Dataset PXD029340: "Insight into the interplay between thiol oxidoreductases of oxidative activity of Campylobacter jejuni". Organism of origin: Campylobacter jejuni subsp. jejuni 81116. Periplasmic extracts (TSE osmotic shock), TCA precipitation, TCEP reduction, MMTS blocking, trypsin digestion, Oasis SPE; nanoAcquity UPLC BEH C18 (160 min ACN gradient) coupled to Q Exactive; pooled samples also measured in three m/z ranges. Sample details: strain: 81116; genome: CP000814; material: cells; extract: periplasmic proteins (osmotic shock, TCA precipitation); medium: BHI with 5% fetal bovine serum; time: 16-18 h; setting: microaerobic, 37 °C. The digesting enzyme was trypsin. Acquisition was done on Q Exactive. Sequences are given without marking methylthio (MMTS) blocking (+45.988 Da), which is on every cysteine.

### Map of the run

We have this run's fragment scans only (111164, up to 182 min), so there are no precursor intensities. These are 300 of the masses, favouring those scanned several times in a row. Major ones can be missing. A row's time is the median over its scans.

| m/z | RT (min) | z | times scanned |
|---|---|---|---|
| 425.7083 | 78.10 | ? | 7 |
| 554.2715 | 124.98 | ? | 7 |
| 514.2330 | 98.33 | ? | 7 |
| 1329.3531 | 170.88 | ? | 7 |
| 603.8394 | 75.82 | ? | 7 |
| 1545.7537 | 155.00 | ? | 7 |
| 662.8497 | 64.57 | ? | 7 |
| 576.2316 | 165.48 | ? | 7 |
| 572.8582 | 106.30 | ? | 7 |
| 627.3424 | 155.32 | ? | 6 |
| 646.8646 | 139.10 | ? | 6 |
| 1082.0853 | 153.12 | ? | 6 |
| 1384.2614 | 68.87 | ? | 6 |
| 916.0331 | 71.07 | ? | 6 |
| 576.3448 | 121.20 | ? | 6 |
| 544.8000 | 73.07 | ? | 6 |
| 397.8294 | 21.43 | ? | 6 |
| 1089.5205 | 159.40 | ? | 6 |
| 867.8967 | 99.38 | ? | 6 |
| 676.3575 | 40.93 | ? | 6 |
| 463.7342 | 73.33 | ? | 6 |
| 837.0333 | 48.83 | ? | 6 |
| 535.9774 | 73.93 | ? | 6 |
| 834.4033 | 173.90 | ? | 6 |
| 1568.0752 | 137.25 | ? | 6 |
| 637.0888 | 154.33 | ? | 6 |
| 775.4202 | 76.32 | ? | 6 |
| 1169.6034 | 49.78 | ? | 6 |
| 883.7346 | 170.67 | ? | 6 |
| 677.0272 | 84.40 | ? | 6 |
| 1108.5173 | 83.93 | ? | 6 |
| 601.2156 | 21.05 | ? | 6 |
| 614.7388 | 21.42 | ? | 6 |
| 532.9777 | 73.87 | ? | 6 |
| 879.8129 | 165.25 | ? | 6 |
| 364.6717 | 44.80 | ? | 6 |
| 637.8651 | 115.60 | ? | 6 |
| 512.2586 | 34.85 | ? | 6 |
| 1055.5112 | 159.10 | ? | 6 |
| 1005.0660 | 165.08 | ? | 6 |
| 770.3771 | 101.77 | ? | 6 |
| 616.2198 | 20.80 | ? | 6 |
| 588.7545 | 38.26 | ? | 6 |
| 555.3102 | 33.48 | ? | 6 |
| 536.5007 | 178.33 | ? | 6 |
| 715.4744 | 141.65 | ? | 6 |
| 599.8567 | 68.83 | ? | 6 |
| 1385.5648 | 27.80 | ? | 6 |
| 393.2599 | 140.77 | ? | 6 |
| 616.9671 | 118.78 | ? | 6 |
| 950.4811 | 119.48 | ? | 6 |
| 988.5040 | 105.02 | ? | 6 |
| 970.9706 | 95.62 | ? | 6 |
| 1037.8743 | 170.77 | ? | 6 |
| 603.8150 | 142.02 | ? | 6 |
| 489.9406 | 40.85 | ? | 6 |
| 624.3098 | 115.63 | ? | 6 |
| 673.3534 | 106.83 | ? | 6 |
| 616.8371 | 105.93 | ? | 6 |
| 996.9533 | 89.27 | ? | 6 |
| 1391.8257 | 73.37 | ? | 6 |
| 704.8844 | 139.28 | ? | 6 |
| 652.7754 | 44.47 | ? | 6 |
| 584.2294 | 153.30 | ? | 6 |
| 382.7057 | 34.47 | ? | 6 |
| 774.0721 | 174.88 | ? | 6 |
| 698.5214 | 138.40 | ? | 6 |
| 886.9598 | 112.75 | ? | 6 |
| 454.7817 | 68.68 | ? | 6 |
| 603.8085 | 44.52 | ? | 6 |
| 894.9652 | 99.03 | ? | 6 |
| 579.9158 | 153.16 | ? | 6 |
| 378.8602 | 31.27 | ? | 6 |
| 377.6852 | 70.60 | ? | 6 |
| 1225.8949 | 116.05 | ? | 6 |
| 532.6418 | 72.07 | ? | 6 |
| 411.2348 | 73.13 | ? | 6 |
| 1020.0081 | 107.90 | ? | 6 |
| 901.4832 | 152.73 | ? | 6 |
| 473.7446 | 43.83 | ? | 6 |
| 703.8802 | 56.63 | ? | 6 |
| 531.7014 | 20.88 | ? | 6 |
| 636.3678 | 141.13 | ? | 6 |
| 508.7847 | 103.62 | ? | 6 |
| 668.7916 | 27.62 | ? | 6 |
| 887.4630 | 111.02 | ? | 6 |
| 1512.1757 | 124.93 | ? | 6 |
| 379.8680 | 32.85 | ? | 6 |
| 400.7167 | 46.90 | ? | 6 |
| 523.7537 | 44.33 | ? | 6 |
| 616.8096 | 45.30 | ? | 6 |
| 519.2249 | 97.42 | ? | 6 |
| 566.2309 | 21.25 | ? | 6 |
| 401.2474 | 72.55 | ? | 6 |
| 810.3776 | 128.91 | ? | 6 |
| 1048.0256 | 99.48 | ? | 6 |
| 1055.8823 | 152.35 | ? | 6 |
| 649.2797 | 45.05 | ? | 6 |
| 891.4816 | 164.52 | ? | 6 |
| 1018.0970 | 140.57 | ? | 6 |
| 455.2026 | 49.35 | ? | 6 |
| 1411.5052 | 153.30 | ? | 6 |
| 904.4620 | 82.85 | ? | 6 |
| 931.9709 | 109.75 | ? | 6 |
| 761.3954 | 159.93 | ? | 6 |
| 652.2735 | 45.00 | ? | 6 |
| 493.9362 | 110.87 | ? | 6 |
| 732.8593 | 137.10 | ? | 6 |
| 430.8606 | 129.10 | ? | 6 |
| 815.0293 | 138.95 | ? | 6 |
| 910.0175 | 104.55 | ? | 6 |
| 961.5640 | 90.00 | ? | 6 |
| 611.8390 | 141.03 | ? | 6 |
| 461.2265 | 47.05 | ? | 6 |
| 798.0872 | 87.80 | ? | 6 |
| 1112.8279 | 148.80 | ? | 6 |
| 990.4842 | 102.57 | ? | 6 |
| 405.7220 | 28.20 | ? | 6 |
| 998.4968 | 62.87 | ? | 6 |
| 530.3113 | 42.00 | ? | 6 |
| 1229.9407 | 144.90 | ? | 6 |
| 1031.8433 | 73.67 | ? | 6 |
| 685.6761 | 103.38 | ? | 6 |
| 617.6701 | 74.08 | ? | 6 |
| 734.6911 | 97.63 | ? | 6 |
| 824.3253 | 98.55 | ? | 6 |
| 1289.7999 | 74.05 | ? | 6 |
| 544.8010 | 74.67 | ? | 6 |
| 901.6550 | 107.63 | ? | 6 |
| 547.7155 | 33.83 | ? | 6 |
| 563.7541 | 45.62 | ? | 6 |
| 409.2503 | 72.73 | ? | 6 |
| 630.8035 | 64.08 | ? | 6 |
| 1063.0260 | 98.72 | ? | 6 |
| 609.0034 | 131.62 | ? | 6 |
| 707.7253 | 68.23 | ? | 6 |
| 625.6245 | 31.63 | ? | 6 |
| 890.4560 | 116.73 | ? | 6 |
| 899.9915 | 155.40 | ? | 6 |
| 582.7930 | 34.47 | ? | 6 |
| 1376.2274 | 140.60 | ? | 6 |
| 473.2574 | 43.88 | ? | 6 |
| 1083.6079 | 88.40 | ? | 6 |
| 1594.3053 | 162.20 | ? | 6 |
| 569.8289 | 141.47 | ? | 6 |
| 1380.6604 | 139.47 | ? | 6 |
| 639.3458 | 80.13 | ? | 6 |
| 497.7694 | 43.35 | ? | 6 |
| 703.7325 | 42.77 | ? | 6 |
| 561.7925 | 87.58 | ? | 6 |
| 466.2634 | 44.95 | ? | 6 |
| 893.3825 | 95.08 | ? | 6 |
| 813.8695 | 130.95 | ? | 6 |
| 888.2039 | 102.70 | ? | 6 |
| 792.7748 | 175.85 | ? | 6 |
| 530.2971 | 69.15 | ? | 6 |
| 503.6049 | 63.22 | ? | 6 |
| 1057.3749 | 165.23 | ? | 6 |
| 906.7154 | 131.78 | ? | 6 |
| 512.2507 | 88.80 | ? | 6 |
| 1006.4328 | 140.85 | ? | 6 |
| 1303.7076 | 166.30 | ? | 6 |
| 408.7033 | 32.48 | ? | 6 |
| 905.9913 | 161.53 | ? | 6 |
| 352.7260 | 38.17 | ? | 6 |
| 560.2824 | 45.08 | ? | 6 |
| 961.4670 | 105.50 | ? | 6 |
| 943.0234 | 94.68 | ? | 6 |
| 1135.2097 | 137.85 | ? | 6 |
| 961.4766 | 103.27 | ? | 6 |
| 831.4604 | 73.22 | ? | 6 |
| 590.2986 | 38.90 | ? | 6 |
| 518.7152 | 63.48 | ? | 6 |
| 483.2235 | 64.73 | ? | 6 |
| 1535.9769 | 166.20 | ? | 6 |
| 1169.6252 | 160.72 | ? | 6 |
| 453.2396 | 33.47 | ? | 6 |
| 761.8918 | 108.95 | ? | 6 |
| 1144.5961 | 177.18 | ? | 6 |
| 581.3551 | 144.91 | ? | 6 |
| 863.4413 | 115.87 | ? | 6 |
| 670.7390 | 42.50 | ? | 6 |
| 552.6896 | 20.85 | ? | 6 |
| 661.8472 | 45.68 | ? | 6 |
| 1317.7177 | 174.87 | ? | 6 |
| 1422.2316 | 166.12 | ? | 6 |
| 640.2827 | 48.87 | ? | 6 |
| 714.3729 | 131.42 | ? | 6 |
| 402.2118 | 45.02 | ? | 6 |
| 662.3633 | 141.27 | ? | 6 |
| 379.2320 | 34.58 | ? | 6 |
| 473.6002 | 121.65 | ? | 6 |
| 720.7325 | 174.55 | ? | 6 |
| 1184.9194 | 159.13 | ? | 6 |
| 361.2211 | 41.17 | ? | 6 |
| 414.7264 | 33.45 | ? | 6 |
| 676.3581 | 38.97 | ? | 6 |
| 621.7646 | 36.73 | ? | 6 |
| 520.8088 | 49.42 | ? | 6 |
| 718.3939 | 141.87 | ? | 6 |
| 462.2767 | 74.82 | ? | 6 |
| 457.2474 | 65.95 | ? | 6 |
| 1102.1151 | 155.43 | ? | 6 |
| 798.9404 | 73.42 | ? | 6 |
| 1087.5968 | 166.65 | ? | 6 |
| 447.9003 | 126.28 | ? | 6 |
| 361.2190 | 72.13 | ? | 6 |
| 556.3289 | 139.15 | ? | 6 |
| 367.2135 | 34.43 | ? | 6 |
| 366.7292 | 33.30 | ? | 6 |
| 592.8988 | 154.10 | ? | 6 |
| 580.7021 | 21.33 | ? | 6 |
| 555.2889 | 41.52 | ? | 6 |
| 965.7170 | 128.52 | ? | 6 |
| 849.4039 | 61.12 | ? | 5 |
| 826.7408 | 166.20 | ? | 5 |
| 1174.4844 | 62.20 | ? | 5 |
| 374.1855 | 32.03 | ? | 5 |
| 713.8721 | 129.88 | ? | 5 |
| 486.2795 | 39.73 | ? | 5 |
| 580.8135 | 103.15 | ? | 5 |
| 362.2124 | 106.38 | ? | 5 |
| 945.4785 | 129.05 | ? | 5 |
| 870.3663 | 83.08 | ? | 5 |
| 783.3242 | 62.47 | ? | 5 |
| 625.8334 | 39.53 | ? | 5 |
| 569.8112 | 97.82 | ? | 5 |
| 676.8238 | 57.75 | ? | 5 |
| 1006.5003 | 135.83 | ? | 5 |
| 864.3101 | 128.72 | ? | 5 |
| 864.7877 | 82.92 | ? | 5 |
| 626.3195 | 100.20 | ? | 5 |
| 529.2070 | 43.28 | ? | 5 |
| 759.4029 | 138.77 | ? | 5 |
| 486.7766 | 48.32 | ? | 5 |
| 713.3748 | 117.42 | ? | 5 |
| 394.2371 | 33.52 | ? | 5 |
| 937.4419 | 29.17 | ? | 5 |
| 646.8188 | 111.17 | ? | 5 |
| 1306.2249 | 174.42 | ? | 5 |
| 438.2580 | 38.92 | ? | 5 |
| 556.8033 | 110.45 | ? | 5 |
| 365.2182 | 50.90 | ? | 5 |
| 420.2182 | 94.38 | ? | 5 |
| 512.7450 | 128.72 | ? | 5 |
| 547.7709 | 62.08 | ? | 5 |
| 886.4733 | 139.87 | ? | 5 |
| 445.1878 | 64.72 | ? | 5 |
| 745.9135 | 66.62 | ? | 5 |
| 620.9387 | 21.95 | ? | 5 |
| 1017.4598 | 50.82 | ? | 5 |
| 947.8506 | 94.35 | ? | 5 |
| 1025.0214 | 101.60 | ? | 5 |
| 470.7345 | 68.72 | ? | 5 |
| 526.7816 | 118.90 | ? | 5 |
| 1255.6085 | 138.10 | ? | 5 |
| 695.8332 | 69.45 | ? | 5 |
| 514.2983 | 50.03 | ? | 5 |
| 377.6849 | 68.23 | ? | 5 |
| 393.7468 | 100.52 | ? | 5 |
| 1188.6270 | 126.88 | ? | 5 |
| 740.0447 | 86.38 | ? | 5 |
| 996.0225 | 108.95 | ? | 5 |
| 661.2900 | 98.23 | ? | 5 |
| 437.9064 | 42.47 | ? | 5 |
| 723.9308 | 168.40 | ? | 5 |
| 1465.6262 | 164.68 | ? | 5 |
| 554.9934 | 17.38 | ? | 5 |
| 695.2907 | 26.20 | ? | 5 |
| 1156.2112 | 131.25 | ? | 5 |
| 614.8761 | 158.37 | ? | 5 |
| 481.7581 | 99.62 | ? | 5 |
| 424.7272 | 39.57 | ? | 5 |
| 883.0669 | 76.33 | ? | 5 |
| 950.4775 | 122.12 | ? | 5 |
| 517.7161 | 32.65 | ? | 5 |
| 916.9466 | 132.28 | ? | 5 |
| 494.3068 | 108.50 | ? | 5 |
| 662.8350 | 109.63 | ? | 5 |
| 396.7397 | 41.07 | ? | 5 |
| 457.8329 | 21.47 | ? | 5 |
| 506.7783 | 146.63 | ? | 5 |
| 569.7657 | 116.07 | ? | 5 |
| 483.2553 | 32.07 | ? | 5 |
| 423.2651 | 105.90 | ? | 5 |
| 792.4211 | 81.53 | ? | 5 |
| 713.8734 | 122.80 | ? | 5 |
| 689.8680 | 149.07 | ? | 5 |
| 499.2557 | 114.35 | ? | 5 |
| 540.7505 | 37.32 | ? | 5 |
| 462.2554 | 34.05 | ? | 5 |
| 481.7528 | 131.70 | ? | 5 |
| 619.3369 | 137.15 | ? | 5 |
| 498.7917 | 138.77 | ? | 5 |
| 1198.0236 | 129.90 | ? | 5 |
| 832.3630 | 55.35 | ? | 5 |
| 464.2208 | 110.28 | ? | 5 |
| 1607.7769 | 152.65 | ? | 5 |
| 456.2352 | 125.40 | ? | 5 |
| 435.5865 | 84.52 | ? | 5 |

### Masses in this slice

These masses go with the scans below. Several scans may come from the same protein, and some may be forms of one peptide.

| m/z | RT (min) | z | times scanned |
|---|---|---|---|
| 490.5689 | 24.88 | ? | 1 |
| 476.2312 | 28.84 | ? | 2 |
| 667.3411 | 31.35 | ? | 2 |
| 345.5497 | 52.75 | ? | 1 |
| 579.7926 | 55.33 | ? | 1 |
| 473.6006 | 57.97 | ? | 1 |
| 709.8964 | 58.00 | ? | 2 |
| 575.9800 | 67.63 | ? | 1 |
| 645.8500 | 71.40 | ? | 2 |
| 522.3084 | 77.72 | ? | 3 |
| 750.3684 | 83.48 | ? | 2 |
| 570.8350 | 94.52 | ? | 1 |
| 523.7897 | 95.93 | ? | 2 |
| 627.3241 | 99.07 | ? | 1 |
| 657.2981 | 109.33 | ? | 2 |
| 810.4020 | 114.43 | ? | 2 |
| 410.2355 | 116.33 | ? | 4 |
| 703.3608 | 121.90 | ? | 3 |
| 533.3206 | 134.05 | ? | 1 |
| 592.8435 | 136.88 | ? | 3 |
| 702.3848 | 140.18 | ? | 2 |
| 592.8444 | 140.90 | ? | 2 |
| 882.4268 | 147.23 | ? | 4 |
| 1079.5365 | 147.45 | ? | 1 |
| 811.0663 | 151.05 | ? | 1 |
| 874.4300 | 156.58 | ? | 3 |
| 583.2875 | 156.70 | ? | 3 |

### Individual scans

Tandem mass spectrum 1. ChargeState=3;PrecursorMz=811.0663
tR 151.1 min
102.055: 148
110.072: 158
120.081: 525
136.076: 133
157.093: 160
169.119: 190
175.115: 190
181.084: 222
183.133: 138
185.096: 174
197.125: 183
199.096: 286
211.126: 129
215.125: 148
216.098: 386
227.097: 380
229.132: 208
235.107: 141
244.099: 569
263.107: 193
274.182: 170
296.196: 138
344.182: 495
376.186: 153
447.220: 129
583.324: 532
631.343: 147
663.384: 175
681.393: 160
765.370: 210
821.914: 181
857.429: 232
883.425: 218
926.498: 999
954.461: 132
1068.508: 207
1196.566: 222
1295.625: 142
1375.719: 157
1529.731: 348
Assignment: NEVDFLAISFVQNAHDIDEVR
How sure: 99%
Matched peaks: 120.081 immonium F | 216.098 a2 | 1529.731 y13 | 857.429 y15²⁺ | 1196.566 y10 | 883.425 y7 | 765.370 y13²⁺ | 1068.508 y9 | 821.914 y14²⁺ | 274.182 y2 | 110.072 immonium H | 376.186 internal DFL | 102.055 immonium E | 631.343 y5 | 1295.625 y11 | 954.461 y8 | 447.220 internal DFLA

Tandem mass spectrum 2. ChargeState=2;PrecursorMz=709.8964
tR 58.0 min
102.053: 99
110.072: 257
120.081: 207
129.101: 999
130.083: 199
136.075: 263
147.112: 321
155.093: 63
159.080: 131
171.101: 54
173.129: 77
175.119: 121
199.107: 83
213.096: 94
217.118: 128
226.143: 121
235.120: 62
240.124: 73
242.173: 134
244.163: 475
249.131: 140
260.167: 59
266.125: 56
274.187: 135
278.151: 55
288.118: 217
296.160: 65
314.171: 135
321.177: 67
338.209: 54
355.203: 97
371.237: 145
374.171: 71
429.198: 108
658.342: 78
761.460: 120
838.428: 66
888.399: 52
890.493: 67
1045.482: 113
Assignment: TGELKEPFELKK
How sure: 90%
Matched peaks: 129.101 y1-H2O | 147.112 y1 | 288.118 b3 | 120.081 immonium F | 761.460 y6 | 102.053 immonium E | 658.342 b6 | 890.493 y7

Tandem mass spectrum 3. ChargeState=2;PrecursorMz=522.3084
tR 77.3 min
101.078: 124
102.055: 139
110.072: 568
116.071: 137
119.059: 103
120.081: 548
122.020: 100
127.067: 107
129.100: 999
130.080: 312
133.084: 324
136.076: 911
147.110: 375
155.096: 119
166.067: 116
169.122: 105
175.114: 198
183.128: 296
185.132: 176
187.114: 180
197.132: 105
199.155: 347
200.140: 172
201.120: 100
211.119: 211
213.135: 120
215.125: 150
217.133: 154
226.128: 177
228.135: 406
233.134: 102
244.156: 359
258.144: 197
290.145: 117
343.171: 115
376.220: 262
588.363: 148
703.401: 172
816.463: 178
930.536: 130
Assignment: INIDVITQK
How sure: 99%
Matched peaks: 228.135 b2 | 376.220 y3 | 258.144 y2-NH3 | 200.140 a2 | 703.401 y6 | 930.536 y8

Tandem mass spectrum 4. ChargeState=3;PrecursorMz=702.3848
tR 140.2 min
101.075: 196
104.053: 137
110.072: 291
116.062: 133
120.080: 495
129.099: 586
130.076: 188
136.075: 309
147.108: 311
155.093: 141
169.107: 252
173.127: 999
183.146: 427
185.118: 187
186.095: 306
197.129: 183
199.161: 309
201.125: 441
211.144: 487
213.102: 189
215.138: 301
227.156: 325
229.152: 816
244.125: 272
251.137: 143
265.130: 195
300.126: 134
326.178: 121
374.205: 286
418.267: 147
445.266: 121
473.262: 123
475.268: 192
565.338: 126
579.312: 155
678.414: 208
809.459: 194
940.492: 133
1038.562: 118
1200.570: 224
Assignment: ANNASKPVITATQMLFSLAK
How sure: 90%
Matched peaks: 120.080 immonium F | 201.125 y2-NH3 | 678.414 y6 | 809.459 y7 | 418.267 y4 | 104.053 immonium M | 300.126 b3 | 565.338 y5 | 1038.562 y9

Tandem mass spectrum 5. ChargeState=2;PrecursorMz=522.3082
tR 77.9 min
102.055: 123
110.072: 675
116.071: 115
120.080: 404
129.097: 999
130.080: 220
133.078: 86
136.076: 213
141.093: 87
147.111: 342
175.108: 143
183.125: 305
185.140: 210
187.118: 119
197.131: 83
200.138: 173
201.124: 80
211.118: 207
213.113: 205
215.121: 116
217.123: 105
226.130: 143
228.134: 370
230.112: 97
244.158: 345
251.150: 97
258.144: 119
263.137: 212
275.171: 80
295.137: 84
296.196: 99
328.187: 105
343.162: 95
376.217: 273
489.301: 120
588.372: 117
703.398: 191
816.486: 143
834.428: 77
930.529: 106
The same precursor as scan 3. Shared peaks include that scan's b2, y3, y6 and y8.
Assignment: INIDVITQK
How sure: 99%
Matched peaks: 228.134 b2 | 147.111 y1 | 376.217 y3 | 703.398 y6 | 200.138 a2 | 816.486 y7 | 489.301 y4 | 258.144 y2-NH3 | 588.372 y5 | 930.529 y8 | 328.187 internal IDV | 343.162 internal NID | 275.171 y2

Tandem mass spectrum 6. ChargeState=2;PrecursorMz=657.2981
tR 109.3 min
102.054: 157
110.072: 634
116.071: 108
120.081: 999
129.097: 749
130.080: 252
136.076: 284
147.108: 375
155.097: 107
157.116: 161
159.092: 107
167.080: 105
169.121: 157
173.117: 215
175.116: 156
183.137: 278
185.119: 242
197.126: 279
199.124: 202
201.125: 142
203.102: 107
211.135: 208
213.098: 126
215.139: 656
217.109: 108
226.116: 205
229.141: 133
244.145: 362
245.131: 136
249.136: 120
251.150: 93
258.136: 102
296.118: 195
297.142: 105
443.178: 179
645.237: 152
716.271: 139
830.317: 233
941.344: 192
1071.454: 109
Assignment: ELLQNASDFCK
How sure: 99%
Matched peaks: 120.081 immonium F | 215.139 a2 | 830.317 y7 | 941.344 y8-NH3 | 443.178 y3 | 102.054 a1 | 645.237 y5 | 716.271 y6 | 1071.454 y9

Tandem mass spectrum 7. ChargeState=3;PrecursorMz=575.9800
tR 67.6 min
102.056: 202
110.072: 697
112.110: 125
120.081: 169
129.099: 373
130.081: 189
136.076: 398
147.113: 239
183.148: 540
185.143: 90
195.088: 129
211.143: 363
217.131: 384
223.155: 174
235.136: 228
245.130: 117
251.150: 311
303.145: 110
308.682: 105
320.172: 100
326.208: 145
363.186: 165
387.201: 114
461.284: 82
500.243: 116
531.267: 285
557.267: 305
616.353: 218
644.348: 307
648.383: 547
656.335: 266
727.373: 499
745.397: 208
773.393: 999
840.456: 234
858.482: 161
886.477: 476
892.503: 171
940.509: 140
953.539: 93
Assignment: YRPNIEIIAVGHSEK
How sure: 99%
Matched peaks: 773.393 b6 | 110.072 immonium H | 727.373 y7 | 886.477 b7 | 136.076 immonium Y | 644.348 b5 | 557.267 y5 | 531.267 b4 | 656.335 y6 | 147.113 y1 | 840.456 y8 | 616.353 a5 | 745.397 a6 | 102.056 immonium E | 363.186 y3 | 858.482 a7 | 195.088 internal GH | 500.243 y4 | 387.201 b6²⁺ | 303.145 b2-NH3 | 320.172 b2 | 953.539 y9

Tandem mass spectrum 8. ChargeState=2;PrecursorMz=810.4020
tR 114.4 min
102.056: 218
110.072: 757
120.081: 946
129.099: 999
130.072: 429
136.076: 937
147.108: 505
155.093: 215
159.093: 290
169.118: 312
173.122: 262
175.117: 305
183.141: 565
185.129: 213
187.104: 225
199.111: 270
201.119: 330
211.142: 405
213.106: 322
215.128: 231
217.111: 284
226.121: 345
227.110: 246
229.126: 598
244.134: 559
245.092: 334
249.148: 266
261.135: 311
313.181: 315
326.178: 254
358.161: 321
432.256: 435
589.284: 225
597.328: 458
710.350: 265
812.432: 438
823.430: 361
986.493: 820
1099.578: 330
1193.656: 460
Assignment: IDEYIYLYDGSIR
How sure: 99%
Matched peaks: 136.076 immonium Y | 986.493 y8 | 432.256 y4 | 823.430 y7 | 1099.578 y9 | 358.161 b3 | 175.117 y1 | 710.350 y6 | 102.056 immonium E

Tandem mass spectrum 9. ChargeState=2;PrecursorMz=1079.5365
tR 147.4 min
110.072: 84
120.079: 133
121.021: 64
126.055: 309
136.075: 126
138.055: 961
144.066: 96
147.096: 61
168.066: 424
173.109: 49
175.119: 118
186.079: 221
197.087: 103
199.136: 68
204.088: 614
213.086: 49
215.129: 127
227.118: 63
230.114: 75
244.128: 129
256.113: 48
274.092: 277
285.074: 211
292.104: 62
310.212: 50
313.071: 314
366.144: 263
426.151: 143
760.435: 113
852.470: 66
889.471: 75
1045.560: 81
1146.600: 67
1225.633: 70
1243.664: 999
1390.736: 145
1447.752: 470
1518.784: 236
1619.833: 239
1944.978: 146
Assignment: CYLLTAGFPTGVEGTSNLIR
How sure: 99%
Matched peaks: 1243.664 y12 | 1447.752 y14 | 313.071 b2 | 1619.833 y16 | 1518.784 y15 | 285.074 a2 | 1390.736 y13 | 426.151 b3 | 120.079 immonium F | 136.075 immonium Y | 175.119 y1 | 760.435 y7 | 1045.560 y10 | 230.114 internal TAG | 889.471 y8 | 1146.600 y11

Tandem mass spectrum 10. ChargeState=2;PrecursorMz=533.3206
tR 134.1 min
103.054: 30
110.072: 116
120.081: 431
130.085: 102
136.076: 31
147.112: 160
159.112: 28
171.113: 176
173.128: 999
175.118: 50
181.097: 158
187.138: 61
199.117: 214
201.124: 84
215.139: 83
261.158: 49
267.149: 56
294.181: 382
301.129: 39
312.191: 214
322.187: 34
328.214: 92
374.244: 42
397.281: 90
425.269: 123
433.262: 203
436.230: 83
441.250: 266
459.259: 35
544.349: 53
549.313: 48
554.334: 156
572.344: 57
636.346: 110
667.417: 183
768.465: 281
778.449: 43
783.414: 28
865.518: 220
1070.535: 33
Assignment: SIPTLIFFK
How sure: 99%
Matched peaks: 173.128 a2 | 120.081 immonium F | 294.181 y2 | 768.465 y6 | 441.250 y3 | 865.518 y7 | 312.191 internal IPT | 433.262 y7²⁺ | 667.417 y5 | 147.112 y1 | 554.334 y4 | 130.085 y1-NH3 | 201.124 b2 | 215.139 internal TL | 572.344 internal PTLIF | 261.158 internal IF | 374.244 internal LIF
Likely also present: NLYHSEAFSINFR (3+), giving 175.118 y1 | 322.187 y2 | 436.230 y3 | 549.313 y4 | 636.346 y5 | 783.414 y6

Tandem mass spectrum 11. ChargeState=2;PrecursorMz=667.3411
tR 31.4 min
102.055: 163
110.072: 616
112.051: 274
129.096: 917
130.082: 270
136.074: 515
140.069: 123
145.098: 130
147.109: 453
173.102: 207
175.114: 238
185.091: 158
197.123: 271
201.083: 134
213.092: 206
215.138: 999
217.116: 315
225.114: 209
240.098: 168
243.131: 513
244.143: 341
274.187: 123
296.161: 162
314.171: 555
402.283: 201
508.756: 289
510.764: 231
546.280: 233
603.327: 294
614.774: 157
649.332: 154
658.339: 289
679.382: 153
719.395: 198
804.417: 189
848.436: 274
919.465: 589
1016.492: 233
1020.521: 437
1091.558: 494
Assignment: ELATAEDKESLK
How sure: 90%
Matched peaks: 215.138 a2 | 919.465 y8 | 314.171 b3 | 243.131 b2 | 1091.558 y10 | 1020.521 y9 | 658.339 precursor-H2O²⁺ | 848.436 y7 | 546.280 y10²⁺ | 510.764 y9²⁺ | 719.395 y6 | 102.055 a1 | 296.161 b3-H2O

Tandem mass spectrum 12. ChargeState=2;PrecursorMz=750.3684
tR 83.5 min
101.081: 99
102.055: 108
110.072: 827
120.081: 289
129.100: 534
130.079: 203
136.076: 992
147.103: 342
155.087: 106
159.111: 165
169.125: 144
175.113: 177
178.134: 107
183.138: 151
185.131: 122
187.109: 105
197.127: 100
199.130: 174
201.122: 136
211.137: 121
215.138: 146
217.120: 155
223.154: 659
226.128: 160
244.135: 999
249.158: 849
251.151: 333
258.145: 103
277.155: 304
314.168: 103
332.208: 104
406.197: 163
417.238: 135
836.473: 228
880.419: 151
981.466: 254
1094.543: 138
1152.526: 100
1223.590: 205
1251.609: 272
Assignment: YIELTSDNFAQAK
How sure: 90%
Matched peaks: 136.076 immonium Y | 249.158 a2 | 277.155 b2 | 120.081 immonium F | 981.466 y9 | 1223.590 y11 | 406.197 b3 | 880.419 y8 | 1094.543 y10 | 201.122 y2-NH3 | 102.055 immonium E

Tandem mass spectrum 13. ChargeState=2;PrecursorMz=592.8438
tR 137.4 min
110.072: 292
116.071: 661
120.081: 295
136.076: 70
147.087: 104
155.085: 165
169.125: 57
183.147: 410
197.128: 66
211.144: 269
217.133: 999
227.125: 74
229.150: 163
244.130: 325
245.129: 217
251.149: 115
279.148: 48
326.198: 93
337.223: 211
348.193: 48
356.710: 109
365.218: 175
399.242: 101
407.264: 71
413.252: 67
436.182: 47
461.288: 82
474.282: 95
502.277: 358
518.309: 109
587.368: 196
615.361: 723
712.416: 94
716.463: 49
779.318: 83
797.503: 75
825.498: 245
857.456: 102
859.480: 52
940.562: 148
Assignment: not identified

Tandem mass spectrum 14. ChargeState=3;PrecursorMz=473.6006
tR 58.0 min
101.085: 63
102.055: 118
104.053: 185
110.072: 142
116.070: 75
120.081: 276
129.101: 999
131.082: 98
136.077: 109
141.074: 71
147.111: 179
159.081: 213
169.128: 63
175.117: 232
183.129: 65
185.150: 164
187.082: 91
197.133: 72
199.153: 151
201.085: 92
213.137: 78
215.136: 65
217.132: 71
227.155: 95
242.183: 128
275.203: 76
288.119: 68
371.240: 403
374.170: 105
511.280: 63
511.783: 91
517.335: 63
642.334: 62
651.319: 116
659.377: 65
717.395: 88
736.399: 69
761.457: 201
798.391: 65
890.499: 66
The same neutral mass as scan 2, at another charge and at about the same time. The peaks in common include scan 2's b3, y1, y6 and y7.
Assignment: TGELKEPFELKK
How sure: 99%
Matched peaks: 129.101 y1-H2O | 120.081 immonium F | 761.457 y6 | 147.111 y1 | 102.055 immonium E | 374.170 internal EPF | 131.082 a2 | 288.119 b3 | 890.499 y7 | 659.377 y11²⁺ | 517.335 y4

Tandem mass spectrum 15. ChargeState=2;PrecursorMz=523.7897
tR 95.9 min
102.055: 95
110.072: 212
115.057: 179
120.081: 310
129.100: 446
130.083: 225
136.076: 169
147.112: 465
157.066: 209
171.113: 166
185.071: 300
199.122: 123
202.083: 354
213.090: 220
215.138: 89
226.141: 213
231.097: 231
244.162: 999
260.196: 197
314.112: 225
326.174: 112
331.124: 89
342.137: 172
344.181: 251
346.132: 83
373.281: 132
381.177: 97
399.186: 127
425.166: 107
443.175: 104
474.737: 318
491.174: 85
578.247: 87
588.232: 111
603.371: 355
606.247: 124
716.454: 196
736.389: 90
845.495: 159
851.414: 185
Assignment: SNELTELLK
How sure: 99%
Matched peaks: 147.112 y1 | 129.100 y1-H2O | 603.371 y5 | 202.083 b2 | 344.181 internal ELT | 260.196 y2 | 716.454 y6 | 845.495 y7 | 373.281 y3 | 102.055 immonium E | 331.124 b3

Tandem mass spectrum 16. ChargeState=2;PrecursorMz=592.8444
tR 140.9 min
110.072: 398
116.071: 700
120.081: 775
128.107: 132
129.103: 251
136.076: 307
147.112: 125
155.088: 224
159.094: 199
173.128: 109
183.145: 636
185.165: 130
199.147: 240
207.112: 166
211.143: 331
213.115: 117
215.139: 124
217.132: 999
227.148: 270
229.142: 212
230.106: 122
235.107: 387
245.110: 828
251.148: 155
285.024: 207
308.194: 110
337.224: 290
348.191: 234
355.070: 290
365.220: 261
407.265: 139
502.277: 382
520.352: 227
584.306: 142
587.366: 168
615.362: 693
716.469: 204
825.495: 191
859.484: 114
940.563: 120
Assignment: none found

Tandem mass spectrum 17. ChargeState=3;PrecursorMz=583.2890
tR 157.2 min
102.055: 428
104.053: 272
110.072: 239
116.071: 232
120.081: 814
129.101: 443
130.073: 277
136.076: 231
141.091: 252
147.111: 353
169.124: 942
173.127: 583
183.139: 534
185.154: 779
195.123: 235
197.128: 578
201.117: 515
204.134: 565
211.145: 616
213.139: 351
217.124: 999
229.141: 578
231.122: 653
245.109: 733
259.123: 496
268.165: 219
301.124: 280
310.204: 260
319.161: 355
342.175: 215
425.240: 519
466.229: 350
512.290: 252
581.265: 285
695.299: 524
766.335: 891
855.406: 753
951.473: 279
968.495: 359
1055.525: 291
Assignment: MLAPVIDELANDFDGK
How sure: 99%
Matched peaks: 766.335 y7 | 120.081 immonium F | 204.134 y2 | 695.299 y6 | 425.240 internal PVID | 129.101 y1-H2O | 102.055 immonium E | 319.161 y3 | 147.111 y1 | 466.229 y4 | 104.053 immonium M | 512.290 b5 | 268.165 internal APV

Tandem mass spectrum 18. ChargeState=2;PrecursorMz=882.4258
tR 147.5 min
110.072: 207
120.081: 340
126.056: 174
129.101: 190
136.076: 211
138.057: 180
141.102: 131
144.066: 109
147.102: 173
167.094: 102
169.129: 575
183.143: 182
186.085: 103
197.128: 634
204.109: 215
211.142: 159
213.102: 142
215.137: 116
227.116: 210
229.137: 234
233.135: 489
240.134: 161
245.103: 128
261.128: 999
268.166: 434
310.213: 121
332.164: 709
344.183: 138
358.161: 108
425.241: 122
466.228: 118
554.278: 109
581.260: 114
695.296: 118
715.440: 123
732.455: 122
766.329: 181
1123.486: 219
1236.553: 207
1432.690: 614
Relative to scan 17, the neutral mass is about 15.99 Da heavier. Recurring here: that scan's y4, y6 and y7.
Assignment: M(+15.99)LAPVIDELANDFDGK
How sure: 99%
Matched peaks: 261.128 b2 | 332.164 b3 | 197.128 b2-CH4SO | 1432.690 y13 | 233.135 a2 | 268.166 b3-CH4SO | 120.081 immonium F | 1123.486 y10 | 1236.553 y11 | 129.101 y1-H2O | 766.329 y7 | 425.241 internal PVID | 310.213 internal PVI | 695.296 y6 | 466.228 y4 | 581.260 y5 | 554.278 internal PVIDE | 358.161 internal IDE | 186.085 internal AN

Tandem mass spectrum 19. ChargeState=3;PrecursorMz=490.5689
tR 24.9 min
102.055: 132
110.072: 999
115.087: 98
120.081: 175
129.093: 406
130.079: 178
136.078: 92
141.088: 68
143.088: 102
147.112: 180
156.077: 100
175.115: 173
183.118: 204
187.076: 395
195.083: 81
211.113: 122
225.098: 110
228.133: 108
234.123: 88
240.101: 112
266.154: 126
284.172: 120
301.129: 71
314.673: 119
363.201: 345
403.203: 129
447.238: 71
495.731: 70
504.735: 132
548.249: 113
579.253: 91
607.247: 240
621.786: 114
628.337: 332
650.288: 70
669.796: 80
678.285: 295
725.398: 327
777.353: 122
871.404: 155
Assignment: LNFSHGTHEYHK
How sure: 99%
Matched peaks: 110.072 immonium H | 147.112 y1 | 120.081 immonium F | 871.404 y7 | 102.055 immonium E | 504.735 y8²⁺ | 284.172 y2 | 621.786 y10²⁺ | 548.249 y9²⁺ | 228.133 b2 | 136.078 immonium Y | 669.796 y11-H2O²⁺ | 447.238 y3 | 495.731 y8-H2O²⁺

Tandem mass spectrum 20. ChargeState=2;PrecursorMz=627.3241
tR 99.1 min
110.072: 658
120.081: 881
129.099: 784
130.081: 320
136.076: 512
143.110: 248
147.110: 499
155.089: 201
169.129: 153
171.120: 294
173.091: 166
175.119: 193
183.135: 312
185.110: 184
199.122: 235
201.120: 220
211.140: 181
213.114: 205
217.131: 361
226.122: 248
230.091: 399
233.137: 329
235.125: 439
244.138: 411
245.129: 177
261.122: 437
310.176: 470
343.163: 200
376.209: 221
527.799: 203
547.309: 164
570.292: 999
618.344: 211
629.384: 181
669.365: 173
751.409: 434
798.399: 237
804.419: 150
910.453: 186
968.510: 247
Assignment: GDLGIEVPYYK
How sure: 99%
Matched peaks: 570.292 y4 | 136.076 immonium Y | 147.110 y1 | 310.176 y2 | 968.510 y8 | 798.399 y6 | 343.163 b4 | 669.365 y5

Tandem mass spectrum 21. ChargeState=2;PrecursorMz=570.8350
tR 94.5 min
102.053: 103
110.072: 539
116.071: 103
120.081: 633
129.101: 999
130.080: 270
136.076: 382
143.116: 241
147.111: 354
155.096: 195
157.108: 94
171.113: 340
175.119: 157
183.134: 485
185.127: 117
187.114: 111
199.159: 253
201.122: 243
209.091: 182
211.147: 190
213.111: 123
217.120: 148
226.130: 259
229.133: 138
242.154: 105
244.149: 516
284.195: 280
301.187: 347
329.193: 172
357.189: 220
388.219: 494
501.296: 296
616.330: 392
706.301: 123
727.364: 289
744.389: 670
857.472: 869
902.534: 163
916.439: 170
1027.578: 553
Assignment: IGILQDISGPK
How sure: 99%
Matched peaks: 129.101 y1-H2O | 857.472 y8 | 744.389 y7 | 1027.578 y10 | 388.219 y4 | 616.330 y6 | 147.111 y1 | 301.187 y3 | 171.113 b2 | 727.364 y7-NH3 | 284.195 b3 | 201.122 internal IS | 143.116 a2

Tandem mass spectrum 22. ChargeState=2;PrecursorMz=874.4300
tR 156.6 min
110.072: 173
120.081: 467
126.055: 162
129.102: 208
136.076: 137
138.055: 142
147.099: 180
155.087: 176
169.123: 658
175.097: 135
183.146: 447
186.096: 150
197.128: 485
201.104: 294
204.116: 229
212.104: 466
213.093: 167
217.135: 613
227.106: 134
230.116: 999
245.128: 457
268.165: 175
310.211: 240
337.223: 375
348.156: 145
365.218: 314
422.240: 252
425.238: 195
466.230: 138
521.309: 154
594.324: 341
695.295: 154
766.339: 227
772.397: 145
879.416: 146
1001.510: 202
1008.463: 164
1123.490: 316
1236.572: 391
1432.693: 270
The same neutral mass as scan 17, at another charge. Shared peaks include scan 17's y4, y6 and y7.
Assignment: MLAPVIDELANDFDGK
How sure: 99%
Matched peaks: 217.135 a2 | 120.081 immonium F | 245.128 b2 | 1236.572 y11 | 1123.490 y10 | 1432.693 y13 | 310.211 internal PVI | 766.339 y7 | 129.102 y1-H2O | 425.238 internal PVID | 268.165 internal APV | 1008.463 y9 | 695.295 y6 | 879.416 y8 | 466.230 y4

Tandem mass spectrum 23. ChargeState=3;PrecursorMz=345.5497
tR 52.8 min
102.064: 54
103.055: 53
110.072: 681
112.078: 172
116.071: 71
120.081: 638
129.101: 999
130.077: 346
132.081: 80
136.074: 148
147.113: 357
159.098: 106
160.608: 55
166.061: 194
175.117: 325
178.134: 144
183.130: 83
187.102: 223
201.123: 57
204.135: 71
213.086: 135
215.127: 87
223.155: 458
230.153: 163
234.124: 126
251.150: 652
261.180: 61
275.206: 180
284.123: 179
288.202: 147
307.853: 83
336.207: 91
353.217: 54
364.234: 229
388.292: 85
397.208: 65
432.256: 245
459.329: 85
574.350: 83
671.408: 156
Assignment: IHIPDALKK
How sure: 99%
Matched peaks: 129.101 y1-H2O | 110.072 immonium H | 251.150 b2 | 223.155 a2 | 147.113 y1 | 364.234 b3 | 275.206 y2 | 284.123 internal PDA | 671.408 y6 | 336.207 y6²⁺ | 388.292 y3 | 459.329 y4 | 574.350 y5 | 307.853 y8³⁺ | 397.208 internal IPDA

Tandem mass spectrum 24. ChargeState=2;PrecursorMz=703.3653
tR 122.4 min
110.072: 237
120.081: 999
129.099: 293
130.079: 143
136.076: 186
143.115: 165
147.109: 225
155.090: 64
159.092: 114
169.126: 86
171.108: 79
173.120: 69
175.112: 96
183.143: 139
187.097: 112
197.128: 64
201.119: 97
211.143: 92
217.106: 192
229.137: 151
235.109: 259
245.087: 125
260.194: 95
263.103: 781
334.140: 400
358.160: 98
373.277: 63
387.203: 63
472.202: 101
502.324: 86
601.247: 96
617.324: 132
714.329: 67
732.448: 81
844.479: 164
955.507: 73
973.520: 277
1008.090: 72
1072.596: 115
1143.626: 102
Assignment: FDAVENIDEIIK
How sure: 99%
Matched peaks: 120.081 immonium F | 263.103 b2 | 334.140 b3 | 973.520 y8 | 235.109 a2 | 844.479 y7 | 1072.596 y9 | 1143.626 y10 | 472.202 internal ENID | 358.160 internal IDE | 260.194 y2 | 502.324 y4 | 955.507 y8-H2O | 373.277 y3

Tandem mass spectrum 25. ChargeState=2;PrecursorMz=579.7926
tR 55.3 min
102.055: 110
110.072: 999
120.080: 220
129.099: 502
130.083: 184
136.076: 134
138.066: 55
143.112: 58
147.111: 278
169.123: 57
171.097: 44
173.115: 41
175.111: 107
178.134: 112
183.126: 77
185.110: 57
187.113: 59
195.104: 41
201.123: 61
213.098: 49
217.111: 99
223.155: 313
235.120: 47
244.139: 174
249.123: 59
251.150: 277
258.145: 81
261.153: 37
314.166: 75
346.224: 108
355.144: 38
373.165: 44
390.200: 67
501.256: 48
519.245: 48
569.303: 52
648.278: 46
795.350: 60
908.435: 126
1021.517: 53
Assignment: HLLFEENEK
How sure: 99%
Matched peaks: 110.072 immonium H | 223.155 a2 | 147.111 y1 | 251.150 b2 | 120.080 immonium F | 908.435 y7 | 102.055 immonium E | 346.224 b3-H2O | 258.145 y2-H2O | 390.200 y3 | 795.350 y6 | 1021.517 y8 | 519.245 y4 | 648.278 y5 | 373.165 y3-NH3

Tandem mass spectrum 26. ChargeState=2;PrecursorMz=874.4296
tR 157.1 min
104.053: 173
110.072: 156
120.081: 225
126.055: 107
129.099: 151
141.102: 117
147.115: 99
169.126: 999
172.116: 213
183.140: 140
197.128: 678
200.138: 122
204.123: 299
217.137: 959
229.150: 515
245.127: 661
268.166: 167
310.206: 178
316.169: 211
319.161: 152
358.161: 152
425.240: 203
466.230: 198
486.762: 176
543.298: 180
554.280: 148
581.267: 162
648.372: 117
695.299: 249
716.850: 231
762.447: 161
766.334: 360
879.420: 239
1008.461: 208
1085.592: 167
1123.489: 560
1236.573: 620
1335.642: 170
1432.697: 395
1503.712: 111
Same neutral mass as scan 17, in a different charge state and at about the same time. The peaks in common include that scan's y1, y3, y4, y6 and y7.
Assignment: MLAPVIDELANDFDGK
How sure: 99%
Matched peaks: 217.137 a2 | 197.128 internal PV | 1236.573 y11 | 1123.489 y10 | 1432.697 y13 | 766.334 y7 | 695.299 y6 | 879.420 y8 | 716.850 y13²⁺ | 120.081 immonium F | 316.169 b3 | 1008.461 y9 | 425.240 internal PVID | 466.230 y4 | 104.053 immonium M | 1335.642 y12 | 268.166 internal APV | 358.161 internal IDE | 319.161 y3 | 554.280 internal PVIDE | 147.115 y1

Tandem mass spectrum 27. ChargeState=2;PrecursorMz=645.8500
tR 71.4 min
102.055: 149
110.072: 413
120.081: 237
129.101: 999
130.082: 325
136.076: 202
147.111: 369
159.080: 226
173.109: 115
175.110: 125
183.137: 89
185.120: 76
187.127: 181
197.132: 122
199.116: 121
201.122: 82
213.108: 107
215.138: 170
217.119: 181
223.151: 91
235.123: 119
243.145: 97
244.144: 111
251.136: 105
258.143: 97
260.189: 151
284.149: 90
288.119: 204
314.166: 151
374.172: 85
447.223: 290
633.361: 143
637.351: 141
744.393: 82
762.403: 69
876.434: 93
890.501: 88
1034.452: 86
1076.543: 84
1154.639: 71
Against scan 2, the neutral mass is about 128.09 Da lighter. Recurring here: scan 2's b3 and y1. Moved by the same mass: that scan's y6 to 633.361 (y5 here), y7 to 762.403 (y6 here).
Assignment: TGELKEPFELK
How sure: 99%
Matched peaks: 129.101 y1-H2O | 147.111 y1 | 120.081 immonium F | 288.119 b3 | 102.055 immonium E | 633.361 y5 | 890.501 y7 | 744.393 y6-H2O | 762.403 y6

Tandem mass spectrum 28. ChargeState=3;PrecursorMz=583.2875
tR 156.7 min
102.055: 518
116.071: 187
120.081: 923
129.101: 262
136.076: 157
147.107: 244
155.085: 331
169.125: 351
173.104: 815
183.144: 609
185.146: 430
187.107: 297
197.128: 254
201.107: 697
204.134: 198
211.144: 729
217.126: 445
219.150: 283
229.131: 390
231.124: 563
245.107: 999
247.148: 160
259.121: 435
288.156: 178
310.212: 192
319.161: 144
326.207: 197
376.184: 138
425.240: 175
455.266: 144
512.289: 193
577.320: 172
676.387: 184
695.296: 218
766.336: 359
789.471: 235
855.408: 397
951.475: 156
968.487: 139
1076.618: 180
Same neutral mass as scan 26, in a different charge state and at about the same time. The peaks in common include scan 26's y3, y6 and y7.
Assignment: MLAPVIDELANDFDGK
How sure: 90%
Matched peaks: 120.081 immonium F | 102.055 immonium E | 766.336 y7 | 187.107 y2-NH3 | 129.101 y1-H2O | 695.296 y6 | 204.134 y2 | 512.289 b5 | 319.161 y3

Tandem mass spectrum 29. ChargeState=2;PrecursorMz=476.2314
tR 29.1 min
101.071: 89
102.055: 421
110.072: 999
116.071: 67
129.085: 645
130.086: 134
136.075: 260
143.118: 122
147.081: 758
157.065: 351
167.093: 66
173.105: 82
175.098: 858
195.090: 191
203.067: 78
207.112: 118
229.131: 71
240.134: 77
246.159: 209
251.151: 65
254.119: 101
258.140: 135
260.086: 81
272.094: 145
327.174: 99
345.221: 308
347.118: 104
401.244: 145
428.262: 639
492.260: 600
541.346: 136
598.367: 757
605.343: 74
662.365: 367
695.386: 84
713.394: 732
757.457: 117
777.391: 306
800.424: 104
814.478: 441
Assignment: SSDGIM(+15.99)VAR
How sure: 99%
Matched peaks: 598.367 y6-CH4SO | 713.394 y7-CH4SO | 428.262 y4-CH4SO | 492.260 y4 | 662.365 y6 | 345.221 y3 | 777.391 y7 | 246.159 y2 | 541.346 y5-CH4SO | 800.424 y8-CH4SO | 347.118 b4 | 605.343 y5 | 229.131 y2-NH3

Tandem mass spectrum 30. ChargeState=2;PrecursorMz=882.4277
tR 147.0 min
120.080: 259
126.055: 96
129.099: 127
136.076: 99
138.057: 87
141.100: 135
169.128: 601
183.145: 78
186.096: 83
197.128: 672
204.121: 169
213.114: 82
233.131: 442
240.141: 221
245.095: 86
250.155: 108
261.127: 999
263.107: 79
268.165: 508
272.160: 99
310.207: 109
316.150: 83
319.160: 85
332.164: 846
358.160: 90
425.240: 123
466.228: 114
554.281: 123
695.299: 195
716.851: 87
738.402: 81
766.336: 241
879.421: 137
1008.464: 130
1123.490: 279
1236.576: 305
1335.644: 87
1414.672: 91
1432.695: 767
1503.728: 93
Same precursor as scan 18. Shared peaks include that scan's b2, b3, y4, y6, y7, y10, y11 and y13.
Assignment: M(+15.99)LAPVIDELANDFDGK
How sure: 99%
Matched peaks: 261.127 b2 | 332.164 b3 | 1432.695 y13 | 197.128 b2-CH4SO | 268.165 b3-CH4SO | 233.131 a2 | 1236.576 y11 | 1123.490 y10 | 120.080 immonium F | 766.336 y7 | 695.299 y6 | 879.421 y8 | 1008.464 y9 | 425.240 internal PVID | 554.281 internal PVIDE | 466.228 y4 | 1503.728 y14 | 1414.672 y13-H2O | 358.160 internal IDE | 1335.644 y12 | 716.851 y13²⁺ | 319.160 y3

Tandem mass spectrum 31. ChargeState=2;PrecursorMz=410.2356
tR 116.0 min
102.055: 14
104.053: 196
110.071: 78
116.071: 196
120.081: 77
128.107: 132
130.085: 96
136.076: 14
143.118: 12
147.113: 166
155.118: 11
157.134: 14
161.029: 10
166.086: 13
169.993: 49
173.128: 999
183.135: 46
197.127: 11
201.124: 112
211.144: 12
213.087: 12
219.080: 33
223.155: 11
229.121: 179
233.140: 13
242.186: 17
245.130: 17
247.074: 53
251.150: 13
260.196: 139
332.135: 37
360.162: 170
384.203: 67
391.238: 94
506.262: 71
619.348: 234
Assignment: SILDMLK
How sure: 98%
Matched peaks: 173.128 a2 | 619.348 y5 | 104.053 immonium M | 147.113 y1 | 260.196 y2 | 201.124 b2 | 130.085 y1-NH3 | 391.238 y3 | 506.262 y4 | 247.074 internal DM | 219.080 internal DM-CO | 245.130 internal ML | 242.186 y2-H2O

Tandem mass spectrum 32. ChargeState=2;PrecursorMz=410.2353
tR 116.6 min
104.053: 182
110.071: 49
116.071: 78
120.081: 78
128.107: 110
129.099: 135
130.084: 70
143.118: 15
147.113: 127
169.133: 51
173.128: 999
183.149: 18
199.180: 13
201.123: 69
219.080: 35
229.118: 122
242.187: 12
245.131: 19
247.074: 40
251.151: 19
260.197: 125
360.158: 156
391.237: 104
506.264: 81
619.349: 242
The same precursor as scan 31. The peaks in common include scan 31's b2, y1, y2, y3, y4 and y5.
Assignment: SILDMLK
How sure: 99%
Matched peaks: 173.128 a2 | 619.349 y5 | 104.053 immonium M | 360.158 internal LDM | 147.113 y1 | 260.197 y2 | 229.118 internal LD | 391.237 y3 | 506.264 y4 | 130.084 y1-NH3 | 201.123 b2 | 247.074 internal DM | 219.080 internal DM-CO | 245.131 internal ML | 242.187 y2-H2O

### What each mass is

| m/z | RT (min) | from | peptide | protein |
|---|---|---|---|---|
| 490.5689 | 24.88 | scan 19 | LNFSHGTHEYHK | pyk |
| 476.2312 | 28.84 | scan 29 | SSDGIM(+15.99)VAR | pyk |
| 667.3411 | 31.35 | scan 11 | ELATAEDKESLK | serS |
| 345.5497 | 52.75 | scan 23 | IHIPDALKK | serS |
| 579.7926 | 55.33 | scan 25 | HLLFEENEK | Malonyl CoA-acyl carrier protein transacylase (A0AAX0NM23) |
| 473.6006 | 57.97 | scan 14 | TGELKEPFELKK | pyk |
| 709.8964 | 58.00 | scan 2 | TGELKEPFELKK | pyk |
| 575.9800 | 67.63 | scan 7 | YRPNIEIIAVGHSEK | pyk |
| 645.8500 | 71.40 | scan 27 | TGELKEPFELK | pyk |
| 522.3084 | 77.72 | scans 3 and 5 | INIDVITQK | pyk |
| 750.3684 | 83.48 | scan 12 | YIELTSDNFAQAK | trxA |
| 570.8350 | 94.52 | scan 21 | IGILQDISGPK | pyk |
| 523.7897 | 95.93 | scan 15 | SNELTELLK | pyk |
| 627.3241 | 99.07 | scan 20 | GDLGIEVPYYK | pyk |
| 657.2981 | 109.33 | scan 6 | ELLQNASDFCK | Malonyl CoA-acyl carrier protein transacylase (A0AAX0NM23) |
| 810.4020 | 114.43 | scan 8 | IDEYIYLYDGSIR | pyk |
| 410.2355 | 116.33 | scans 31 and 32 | SILDMLK | pyk |
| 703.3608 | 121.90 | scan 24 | FDAVENIDEIIK | pyk |
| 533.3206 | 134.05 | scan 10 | SIPTLIFFK | trxA |
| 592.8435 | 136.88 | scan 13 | not assigned | - |
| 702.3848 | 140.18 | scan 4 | ANNASKPVITATQMLFSLAK | pyk |
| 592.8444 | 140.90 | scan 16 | not assigned | - |
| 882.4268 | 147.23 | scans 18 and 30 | M(+15.99)LAPVIDELANDFDGK | trxA |
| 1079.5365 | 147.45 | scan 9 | CYLLTAGFPTGVEGTSNLIR | pyk |
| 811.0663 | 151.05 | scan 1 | NEVDFLAISFVQNAHDIDEVR | pyk |
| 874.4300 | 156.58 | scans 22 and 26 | MLAPVIDELANDFDGK | trxA |
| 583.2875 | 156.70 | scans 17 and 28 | MLAPVIDELANDFDGK | trxA |

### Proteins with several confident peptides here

- Scans 1, 2, 3, 4, 5, 7, 8, 9, 14, 15, 19, 20, 21, 24, 27, 29, 31 and 32: 15 peptides of Pyruvate kinase (pyk, A0A3X8Y6M6). These scans cover residues 34-45, 62-72, 75-86, 115-134, 168-176, 187-207, 226-257, 269-288, 393-407, 427-435 and 452-471 of its 483 residues.
- Scans 6 and 25: 2 peptides of Malonyl CoA-acyl carrier protein transacylase (B5Y32_06370, A0AAX0NM23). These scans cover residues 30-40 and 45-53 of its 306 residues.
- Scans 10, 12, 17, 18, 22, 26, 28 and 30: 3 peptides of Thioredoxin (trxA, A0A5T1I7N5). These scans cover residues 4-16, 34-49 and 71-79 of its 104 residues.
- Scans 11 and 23: 2 peptides of Serine--tRNA ligase (serS, A8FKH6). These scans cover residues 58-69 and 401-409 of its 411 residues.